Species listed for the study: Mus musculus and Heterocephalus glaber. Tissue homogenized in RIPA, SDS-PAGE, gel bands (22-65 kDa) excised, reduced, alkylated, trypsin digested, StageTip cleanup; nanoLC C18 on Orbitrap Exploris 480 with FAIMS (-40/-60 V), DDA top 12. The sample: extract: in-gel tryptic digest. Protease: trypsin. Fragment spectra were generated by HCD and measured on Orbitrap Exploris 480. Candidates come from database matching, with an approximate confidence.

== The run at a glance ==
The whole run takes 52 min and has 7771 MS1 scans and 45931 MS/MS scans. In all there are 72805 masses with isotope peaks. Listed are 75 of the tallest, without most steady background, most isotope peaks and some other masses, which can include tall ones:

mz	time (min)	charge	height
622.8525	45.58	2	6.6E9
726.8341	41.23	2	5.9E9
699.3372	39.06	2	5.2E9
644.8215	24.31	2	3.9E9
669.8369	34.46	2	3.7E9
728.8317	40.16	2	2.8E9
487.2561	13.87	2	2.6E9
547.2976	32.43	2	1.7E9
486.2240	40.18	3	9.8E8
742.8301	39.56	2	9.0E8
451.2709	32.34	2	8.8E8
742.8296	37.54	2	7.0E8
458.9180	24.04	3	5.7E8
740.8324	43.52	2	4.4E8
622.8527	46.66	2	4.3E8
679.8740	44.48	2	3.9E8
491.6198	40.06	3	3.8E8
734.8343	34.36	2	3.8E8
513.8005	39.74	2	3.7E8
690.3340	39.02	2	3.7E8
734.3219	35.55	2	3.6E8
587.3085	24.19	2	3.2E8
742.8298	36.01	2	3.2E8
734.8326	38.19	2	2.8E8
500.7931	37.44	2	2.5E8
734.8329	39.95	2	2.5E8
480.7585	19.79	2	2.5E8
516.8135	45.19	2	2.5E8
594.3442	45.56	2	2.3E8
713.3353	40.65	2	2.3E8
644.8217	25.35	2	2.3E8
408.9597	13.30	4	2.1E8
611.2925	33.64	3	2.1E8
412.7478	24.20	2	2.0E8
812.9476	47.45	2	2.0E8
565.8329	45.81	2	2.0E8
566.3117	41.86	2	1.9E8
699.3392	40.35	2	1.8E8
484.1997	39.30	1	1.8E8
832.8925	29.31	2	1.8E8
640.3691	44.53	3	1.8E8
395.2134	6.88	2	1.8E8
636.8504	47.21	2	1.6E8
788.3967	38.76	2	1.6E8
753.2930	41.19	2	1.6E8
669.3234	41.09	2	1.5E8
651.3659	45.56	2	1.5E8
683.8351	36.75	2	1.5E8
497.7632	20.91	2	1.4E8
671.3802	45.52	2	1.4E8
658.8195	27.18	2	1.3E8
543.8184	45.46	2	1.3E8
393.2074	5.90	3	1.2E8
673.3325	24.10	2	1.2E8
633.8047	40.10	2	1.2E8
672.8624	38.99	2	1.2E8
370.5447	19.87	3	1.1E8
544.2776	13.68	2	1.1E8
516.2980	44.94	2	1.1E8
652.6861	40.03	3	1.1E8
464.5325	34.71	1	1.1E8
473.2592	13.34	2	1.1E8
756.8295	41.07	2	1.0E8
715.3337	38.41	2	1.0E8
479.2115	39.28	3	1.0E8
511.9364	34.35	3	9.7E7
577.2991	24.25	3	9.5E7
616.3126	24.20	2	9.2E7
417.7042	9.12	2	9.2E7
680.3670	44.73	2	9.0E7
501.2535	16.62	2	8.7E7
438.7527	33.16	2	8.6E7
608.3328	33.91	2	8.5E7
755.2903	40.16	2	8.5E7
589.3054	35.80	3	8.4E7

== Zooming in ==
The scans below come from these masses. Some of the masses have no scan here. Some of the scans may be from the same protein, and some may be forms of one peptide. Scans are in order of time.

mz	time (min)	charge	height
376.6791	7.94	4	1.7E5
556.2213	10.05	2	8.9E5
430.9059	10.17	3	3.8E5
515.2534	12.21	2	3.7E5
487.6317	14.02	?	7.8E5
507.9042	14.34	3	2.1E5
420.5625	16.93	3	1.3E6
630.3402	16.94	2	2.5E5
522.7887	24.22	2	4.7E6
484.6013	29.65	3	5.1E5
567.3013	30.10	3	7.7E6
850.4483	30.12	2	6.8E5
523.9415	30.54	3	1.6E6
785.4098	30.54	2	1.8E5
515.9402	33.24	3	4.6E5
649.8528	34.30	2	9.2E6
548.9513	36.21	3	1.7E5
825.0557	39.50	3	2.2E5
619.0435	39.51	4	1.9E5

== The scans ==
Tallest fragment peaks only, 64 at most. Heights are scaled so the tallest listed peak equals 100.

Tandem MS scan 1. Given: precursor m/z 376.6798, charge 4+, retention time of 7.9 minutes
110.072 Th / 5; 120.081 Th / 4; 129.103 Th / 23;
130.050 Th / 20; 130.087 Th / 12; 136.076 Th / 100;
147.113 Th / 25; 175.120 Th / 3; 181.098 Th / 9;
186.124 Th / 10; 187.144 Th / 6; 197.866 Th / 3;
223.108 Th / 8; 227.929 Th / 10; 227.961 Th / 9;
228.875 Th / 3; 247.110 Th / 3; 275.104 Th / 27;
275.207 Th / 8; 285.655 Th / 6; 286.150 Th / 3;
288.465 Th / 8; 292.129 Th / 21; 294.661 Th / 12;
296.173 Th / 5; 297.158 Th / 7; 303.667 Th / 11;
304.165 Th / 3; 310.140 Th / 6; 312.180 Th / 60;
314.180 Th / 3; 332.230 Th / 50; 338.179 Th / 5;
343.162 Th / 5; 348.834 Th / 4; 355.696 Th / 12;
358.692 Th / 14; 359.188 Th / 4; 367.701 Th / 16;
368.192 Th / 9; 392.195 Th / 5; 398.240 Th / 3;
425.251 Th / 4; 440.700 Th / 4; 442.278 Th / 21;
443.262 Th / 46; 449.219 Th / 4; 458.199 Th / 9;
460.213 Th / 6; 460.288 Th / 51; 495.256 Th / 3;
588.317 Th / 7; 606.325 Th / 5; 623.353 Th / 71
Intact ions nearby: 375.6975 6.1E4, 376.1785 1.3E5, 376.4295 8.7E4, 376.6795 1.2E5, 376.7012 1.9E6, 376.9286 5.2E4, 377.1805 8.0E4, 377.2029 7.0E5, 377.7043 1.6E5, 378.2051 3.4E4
Identified fragments: none made
Sequences that fit: no peptide assigned

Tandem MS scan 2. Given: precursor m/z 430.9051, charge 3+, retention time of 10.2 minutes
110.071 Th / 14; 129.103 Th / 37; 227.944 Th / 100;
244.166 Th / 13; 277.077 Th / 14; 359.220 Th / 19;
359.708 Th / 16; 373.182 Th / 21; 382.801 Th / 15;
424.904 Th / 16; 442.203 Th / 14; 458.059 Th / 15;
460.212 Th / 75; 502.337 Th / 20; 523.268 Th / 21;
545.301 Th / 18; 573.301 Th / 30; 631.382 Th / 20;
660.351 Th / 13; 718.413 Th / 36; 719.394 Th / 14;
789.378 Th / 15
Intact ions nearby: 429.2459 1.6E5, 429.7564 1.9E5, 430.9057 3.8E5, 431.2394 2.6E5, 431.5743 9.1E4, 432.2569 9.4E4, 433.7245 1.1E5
Identified fragments:
ion	m/z
y4	502.337
y5 +E	631.382
y6 +S	718.413
y6 2+	359.708
b3 +RSE	373.182
b4 +S	460.212
b5 +L	573.301
b7 +SE	789.378
b9 2+ +KQ	523.268
y1-H2O	129.103
b4-H2O	442.203
prec-H2O 3+	424.904
Sequences that fit:
#1 RSESLSEKQVK, probability 0.99
From: Synaptopodin-2 (Synpo2, A0AAX6QB55, Heterocephalus glaber)

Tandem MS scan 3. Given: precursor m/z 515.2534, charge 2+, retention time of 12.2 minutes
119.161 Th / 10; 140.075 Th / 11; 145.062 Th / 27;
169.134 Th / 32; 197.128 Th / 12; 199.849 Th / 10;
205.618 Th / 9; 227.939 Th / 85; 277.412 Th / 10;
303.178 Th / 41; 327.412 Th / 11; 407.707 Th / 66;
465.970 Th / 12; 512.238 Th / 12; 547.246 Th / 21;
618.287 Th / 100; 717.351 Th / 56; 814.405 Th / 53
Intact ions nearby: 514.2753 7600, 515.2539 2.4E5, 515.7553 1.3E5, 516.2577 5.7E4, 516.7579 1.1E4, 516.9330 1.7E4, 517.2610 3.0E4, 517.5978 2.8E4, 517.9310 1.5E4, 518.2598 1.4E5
Identified fragments:
ion	m/z
y2 +QR	303.178
y4 +ED	547.246
y5 +A	618.287
y6 +V	717.351
y7 +P	814.405
y7 2+	407.707
b2 +SG	145.062
int PV-CO	169.134
int PV	197.128
int PVAED	512.238
Sequences that fit:
#1 SGAPVAEDQR, probability 0.99
From: Synaptopodin-2 (Synpo2, A0AAX6QB55, Heterocephalus glaber)

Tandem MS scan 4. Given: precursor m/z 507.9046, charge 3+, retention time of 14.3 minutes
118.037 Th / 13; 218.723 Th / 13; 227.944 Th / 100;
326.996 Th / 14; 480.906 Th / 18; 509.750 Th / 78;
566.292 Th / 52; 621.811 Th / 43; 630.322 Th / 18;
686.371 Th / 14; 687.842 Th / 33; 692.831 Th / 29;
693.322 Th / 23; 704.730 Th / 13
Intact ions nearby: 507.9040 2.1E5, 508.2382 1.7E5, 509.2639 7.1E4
Identified fragments:
ion	m/z
y8 2+	509.750
y9 2+ +I	566.292
y10 2+ +Q	630.322
y11 2+ +D	687.842
y10-NH3 2+	621.811
Sequences that fit:
#1 M(ox)DQITAQREEER, probability 0.90
From: Synaptopodin-2 (Synpo2, A0AAX6QB55, Heterocephalus glaber)

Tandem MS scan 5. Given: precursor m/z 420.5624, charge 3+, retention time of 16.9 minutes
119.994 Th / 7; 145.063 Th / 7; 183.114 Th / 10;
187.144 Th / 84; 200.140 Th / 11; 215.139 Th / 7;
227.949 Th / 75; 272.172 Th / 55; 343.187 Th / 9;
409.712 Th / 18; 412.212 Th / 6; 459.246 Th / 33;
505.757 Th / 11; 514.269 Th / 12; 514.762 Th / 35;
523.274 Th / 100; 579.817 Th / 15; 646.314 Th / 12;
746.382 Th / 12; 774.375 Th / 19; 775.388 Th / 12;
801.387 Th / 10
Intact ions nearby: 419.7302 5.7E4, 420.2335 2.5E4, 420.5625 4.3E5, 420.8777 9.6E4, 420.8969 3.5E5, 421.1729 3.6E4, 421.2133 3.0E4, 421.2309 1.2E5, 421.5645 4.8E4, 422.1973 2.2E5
Identified fragments:
ion	m/z
y2 +PR	272.172
y7 2+	409.712
y8 2+ +V	459.246
y9 2+ +Q	523.274
y10 2+ +L	579.817
b2 +TL	215.139
y7-NH3	801.387
y9-H2O 2+	514.269
y9-NH3 2+	514.762
a2	187.144
Sequences that fit:
#1 TLQVSSSREPR, probability 0.99
From: Synaptopodin-2 (Synpo2, A0AAX6QB55, Heterocephalus glaber)

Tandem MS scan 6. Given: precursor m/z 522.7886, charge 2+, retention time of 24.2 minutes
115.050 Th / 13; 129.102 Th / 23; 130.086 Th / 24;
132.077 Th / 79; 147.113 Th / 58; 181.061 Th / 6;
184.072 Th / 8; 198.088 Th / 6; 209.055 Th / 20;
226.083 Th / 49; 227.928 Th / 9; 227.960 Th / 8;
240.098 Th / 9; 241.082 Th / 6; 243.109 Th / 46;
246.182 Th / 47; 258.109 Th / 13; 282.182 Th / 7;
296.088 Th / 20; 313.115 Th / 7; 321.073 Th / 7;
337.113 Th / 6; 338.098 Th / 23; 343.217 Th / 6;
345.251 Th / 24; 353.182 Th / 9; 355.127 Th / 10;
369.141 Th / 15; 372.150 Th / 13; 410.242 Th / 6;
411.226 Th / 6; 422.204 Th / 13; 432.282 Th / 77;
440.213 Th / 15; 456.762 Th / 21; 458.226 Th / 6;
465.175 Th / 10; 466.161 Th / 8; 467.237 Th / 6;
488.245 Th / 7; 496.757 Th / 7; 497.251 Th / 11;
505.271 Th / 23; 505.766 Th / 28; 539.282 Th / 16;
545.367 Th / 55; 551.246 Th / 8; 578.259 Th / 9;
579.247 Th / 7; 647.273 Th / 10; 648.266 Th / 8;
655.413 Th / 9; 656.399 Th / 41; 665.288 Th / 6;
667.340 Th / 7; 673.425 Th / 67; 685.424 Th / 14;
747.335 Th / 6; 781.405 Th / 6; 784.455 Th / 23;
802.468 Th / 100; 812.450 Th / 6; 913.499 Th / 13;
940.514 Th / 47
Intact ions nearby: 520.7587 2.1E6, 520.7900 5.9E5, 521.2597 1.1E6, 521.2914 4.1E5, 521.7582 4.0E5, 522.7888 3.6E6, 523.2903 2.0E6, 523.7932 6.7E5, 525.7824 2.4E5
Identified fragments:
ion	m/z
y1 +K	147.113
y2 +V	246.182
y3 +V	345.251
y4 +S	432.282
y5 +L	545.367
y6 +Q	673.425
y7 +E	802.468
b2 +NQ	243.109
b3 +E	372.150
y1-H2O	129.102
y1-NH3	130.086
y6-H2O	655.413
y6-NH3	656.399
y7-H2O	784.455
y8-NH3	913.499
y8-H2O 2+	456.762
b2-NH3	226.083
b3-NH3	355.127
int QE-H2O	240.098
int QE	258.109
int EQLS	458.226
Sequences that fit:
#1 NQEQLSVVK, probability 0.99
From: Nebulette isoform X2 (Nebl, A0AAX6REK6, Heterocephalus glaber)

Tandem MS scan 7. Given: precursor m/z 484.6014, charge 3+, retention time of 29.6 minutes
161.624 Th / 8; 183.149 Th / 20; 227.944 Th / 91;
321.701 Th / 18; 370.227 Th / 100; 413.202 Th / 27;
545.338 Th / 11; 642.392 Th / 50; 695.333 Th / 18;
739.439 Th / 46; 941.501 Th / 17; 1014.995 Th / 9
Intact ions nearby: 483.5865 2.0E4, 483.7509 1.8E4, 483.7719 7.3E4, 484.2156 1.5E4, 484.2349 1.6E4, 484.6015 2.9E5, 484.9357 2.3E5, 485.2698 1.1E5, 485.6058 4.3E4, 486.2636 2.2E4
Identified fragments:
ion	m/z
y4	545.338
y5 +P	642.392
y5 2+	321.701
y6 +P	739.439
y6 2+	370.227
y8 +SD	941.501
b7-H2O	695.333
int PISD	413.202
Sequences that fit:
#1 QATPISDPPELKR, probability 0.90
From: Nebulette isoform X2 (Nebl, A0AAX6REK6, Heterocephalus glaber)

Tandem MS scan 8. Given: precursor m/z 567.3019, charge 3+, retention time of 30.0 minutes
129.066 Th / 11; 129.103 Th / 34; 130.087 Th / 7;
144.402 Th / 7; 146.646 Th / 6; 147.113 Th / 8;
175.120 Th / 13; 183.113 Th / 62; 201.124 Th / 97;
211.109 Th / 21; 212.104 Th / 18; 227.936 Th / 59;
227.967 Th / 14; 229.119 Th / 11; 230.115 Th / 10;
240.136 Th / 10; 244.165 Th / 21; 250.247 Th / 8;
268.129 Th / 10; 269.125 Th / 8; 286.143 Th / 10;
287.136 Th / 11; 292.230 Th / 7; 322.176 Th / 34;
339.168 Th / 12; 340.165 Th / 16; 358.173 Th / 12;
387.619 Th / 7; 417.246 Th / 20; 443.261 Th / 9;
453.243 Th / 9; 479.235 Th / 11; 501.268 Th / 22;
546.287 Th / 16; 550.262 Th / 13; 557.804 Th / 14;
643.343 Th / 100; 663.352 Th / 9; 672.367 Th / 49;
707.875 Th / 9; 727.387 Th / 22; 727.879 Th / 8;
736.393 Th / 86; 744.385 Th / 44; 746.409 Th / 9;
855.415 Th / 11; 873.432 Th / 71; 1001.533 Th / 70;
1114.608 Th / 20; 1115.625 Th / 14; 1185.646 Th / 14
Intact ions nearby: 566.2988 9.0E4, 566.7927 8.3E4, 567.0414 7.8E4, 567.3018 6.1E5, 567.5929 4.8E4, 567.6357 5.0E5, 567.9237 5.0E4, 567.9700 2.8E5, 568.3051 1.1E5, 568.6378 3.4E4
Identified fragments:
ion	m/z
y1 +R	175.120
y3 +IE	417.246
y4 +E	546.287
y5 +P	643.343
y5 2+	322.176
y6 +T	744.385
y7 +E	873.432
y8 +K	1001.533
y8 2+	501.268
y9 +I	1114.608
y9 2+	557.804
y10 +A	1185.646
y12 2+ +GT	672.367
y13 2+ +A	707.875
y14 2+ +G	736.393
b2 +EV	229.119
b3 +G	286.143
y2-NH3	287.136
y7-H2O	855.415
y12-H2O 2+	663.352
y14-H2O 2+	727.387
y14-NH3 2+	727.879
b2-H2O	211.109
b3-H2O	268.129
b4-H2O	339.168
a2	201.124
int GA	129.066
int AGT-H2O	212.104
int AGT	230.115
Sequences that fit:
#1 EVGAGTAIKETPEIER, probability 0.99
From: Nebulette isoform X2 (Nebl, A0AAX6REK6, Heterocephalus glaber)

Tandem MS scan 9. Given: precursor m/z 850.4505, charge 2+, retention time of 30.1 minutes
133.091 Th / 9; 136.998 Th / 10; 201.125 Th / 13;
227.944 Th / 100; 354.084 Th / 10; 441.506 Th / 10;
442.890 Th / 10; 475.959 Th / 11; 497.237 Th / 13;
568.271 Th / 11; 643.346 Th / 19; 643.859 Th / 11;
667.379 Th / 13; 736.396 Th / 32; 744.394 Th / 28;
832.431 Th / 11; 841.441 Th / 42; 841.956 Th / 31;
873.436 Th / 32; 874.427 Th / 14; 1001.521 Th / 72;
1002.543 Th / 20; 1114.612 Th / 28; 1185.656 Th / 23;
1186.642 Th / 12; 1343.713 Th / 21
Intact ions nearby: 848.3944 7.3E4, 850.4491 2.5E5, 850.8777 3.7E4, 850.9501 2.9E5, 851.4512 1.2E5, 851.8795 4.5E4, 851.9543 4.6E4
Same neutral mass as scan 8, in a different charge state and at about the same time. Recurring here: scan 8's y5, y6, y7, y9, y10 and y14 2+.
Identified fragments:
ion	m/z
y5	643.346
y6 +T	744.394
y7 +E	873.436
y9 +IK	1114.612
y10 +A	1185.656
y11 2+ +T	643.859
y12 +G	1343.713
y14 2+ +GA	736.396
b6-H2O	497.237
b7-H2O	568.271
a2	201.125
prec-H2O 2+	841.441
Sequences that fit:
#1 EVGAGTAIKETPEIER, probability 0.99
From: Nebulette isoform X2 (Nebl, A0AAX6REK6, Heterocephalus glaber)

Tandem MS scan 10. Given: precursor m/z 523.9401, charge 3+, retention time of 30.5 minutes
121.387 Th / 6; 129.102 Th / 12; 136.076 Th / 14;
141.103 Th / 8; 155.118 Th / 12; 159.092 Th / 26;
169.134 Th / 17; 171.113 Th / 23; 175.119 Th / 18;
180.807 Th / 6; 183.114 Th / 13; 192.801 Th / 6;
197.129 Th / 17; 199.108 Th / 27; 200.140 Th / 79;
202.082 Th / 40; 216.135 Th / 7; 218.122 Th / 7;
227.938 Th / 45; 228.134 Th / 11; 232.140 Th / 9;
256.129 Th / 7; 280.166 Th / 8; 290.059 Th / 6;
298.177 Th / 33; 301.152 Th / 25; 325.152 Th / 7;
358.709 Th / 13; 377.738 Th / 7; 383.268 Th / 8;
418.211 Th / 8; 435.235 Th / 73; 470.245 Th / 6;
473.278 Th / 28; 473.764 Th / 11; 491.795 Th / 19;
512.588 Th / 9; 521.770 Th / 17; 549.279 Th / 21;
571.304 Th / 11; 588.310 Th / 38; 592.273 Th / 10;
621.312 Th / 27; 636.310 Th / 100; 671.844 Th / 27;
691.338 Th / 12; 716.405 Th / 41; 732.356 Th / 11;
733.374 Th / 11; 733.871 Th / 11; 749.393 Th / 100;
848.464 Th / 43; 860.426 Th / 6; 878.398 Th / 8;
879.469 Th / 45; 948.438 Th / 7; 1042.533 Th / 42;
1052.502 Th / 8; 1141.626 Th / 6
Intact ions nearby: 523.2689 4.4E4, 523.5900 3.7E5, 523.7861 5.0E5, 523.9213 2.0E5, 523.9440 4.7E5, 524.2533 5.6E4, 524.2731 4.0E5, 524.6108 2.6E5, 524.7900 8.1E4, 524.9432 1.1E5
Identified fragments:
ion	m/z
y1 +R	175.119
y2 +G	232.140
y5 +DQL	588.310
y6 +K	716.405
y6 2+	358.709
y7 +Y	879.469
y8 +Y	1042.533
y8 2+	521.770
y9 2+ +V	571.304
y11 2+ +SN	671.844
b2 +NI	228.134
b6	691.338
a2	200.140
int SNV	301.152
imm(Y)	136.076
Sequences that fit:
#1 NISNVYYKDQLGR, probability 0.99
From: Nebulette isoform X2 (Nebl, A0AAX6REK6, Heterocephalus glaber)

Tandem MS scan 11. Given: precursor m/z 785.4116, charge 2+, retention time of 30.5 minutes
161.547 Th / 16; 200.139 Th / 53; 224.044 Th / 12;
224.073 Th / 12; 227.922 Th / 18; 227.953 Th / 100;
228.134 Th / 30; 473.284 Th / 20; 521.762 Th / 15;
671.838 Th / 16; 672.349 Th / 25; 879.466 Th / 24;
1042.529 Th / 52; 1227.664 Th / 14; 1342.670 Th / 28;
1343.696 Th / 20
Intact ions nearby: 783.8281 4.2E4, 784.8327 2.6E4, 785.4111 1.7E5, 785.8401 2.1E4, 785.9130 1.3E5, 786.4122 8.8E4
The same neutral mass as scan 10, at another charge and at about the same time. Shared peaks include that scan's b2, y7, y8, y8 2+ and y11 2+.
Identified fragments:
ion	m/z
y4	473.284
y7 +YKD	879.466
y8 +Y	1042.529
y8 2+	521.762
y11 +SNV	1342.670
y11 2+	671.838
b2 +NI	228.134
a2	200.139
Sequences that fit:
#1 NISNVYYKDQLGR, probability 0.90
From: Nebulette isoform X2 (Nebl, A0AAX6REK6, Heterocephalus glaber)

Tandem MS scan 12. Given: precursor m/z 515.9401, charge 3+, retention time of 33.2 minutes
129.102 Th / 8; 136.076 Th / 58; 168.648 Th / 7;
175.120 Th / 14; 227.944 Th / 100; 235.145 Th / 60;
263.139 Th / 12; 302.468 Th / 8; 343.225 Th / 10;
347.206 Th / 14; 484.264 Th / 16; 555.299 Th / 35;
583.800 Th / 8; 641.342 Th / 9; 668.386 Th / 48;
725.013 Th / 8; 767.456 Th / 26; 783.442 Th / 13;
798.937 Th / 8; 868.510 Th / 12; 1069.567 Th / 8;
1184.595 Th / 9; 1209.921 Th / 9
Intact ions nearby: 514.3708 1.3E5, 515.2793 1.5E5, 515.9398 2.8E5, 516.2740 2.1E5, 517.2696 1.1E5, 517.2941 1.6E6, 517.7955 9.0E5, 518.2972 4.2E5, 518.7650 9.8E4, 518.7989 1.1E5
Identified fragments:
ion	m/z
y1 +R	175.120
y3 +TA	347.206
y4 +H	484.264
y5 +A	555.299
y6 +L	668.386
y7 +V	767.456
y8 +T	868.510
y10 +SN	1069.567
y11 +D	1184.595
b2 +YV	263.139
y11-H2O 2+	583.800
a2	235.145
imm(Y)	136.076
Sequences that fit:
#1 YVVDSNTVLAHTAR, probability 0.99
From: Synaptopodin-2 (Synpo2, A0AAX6QB55, Heterocephalus glaber)

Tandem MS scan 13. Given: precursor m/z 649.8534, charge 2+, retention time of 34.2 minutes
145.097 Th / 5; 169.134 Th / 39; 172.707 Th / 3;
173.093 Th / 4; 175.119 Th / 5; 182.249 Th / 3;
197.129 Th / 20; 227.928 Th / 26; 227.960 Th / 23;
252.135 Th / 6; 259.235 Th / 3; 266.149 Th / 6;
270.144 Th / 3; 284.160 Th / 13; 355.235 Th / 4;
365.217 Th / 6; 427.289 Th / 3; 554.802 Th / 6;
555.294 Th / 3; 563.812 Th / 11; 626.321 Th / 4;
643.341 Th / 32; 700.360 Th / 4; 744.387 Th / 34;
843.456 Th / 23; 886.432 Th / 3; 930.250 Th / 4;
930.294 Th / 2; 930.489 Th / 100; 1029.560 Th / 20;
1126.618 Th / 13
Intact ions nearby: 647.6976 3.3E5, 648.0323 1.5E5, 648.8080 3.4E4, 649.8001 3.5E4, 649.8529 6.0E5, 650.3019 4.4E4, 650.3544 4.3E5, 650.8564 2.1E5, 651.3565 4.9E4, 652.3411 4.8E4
Identified fragments:
ion	m/z
y1 +R	175.119
y5	643.341
y6 +T	744.387
y7 +V	843.456
y8 +S	930.489
y9 +V	1029.560
y10 +P	1126.618
y10 2+	563.812
b2 +AT	173.093
b3 +P	270.144
y5-NH3	626.321
y10-H2O 2+	554.802
y10-NH3 2+	555.294
b3-H2O	252.135
a2	145.097
int PV-CO	169.134
int PV	197.129
int PVS-H2O	266.149
int PVS	284.160
Sequences that fit:
#1 ATPVSVTPEIER, probability 0.99
From: Nebulette isoform X2 (Nebl, A0AAX6REK6, Heterocephalus glaber)

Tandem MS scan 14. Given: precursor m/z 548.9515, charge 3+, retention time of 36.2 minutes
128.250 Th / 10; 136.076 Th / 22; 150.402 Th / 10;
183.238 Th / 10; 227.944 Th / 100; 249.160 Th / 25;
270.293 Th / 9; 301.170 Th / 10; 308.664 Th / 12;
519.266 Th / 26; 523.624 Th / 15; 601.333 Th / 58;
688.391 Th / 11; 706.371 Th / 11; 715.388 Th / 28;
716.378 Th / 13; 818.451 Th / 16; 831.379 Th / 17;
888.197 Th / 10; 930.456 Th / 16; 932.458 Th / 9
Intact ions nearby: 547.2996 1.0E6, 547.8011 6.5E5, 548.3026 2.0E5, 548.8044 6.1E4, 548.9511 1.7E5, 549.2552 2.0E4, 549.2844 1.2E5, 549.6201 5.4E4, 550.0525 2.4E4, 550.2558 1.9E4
Identified fragments:
ion	m/z
y5	601.333
y5 2+	301.170
y7 +DD	831.379
y8 +V	930.456
b5	519.266
b6 2+ +P	308.664
b7 +V	715.388
Sequences that fit:
#1 GRGFTPVVDDPVTER, probability 0.90
From: Nebulette isoform X2 (Nebl, A0AAX6REK6, Heterocephalus glaber)

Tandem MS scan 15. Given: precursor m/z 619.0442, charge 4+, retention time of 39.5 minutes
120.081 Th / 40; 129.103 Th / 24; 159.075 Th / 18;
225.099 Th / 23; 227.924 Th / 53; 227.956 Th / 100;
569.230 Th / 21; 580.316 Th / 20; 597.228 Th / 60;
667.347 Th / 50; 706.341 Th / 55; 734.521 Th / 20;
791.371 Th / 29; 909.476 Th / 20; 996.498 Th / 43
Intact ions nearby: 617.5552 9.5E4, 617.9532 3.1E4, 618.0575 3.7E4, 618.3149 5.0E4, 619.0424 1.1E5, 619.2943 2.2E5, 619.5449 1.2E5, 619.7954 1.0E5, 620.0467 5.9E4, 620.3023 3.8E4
Identified fragments:
ion	m/z
y4	580.316
y5 +S	667.347
y7 +EI	909.476
y8 +S	996.498
y12 2+	706.341
b2 +SH	225.099
b6-H2O	569.230
imm(F)	120.081
Sequences that fit:
#1 SHSSSTFGTGLGDDKSEISELYR, probability 0.90
From: Nebulette isoform X2 (Nebl, A0AAX6REK6, Heterocephalus glaber)

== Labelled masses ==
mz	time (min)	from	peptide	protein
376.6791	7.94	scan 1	unknown	-
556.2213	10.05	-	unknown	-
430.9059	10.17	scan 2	RSESLSEKQVK	Synpo2
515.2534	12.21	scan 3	SGAPVAEDQR	Synpo2
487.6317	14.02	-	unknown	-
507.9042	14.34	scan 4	M(ox)DQITAQREEER	Synpo2
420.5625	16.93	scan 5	TLQVSSSREPR	Synpo2
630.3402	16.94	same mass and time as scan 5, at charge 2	TLQVSSSREPR	Synpo2
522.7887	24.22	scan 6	NQEQLSVVK	Nebl
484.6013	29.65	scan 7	QATPISDPPELKR	Nebl
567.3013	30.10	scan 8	EVGAGTAIKETPEIER	Nebl
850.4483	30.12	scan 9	EVGAGTAIKETPEIER	Nebl
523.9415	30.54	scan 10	NISNVYYKDQLGR	Nebl
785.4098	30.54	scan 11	NISNVYYKDQLGR	Nebl
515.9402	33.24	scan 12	YVVDSNTVLAHTAR	Synpo2
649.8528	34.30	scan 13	ATPVSVTPEIER	Nebl
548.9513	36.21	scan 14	GRGFTPVVDDPVTER	Nebl
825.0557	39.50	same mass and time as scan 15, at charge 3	SHSSSTFGTGLGDDKSEISELYR	Nebl
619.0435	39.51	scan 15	SHSSSTFGTGLGDDKSEISELYR	Nebl

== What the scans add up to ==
- Scans 2, 3, 4, 5 and 12: 5 peptides of Synaptopodin-2 (Synpo2, A0AAX6QB55, Heterocephalus glaber). These scans cover residues 138-147, 259-269, 360-370, 503-514 and 887-900 of its 1266 residues.
- Scans 6, 7, 8, 9, 10, 11, 13, 14 and 15: 7 peptides of Nebulette isoform X2 (Nebl, A0AAX6REK6, Heterocephalus glaber). These scans cover residues 599-614, 634-645, 649-657, 664-676, 683-695, 764-778 and 853-875 of its 984 residues.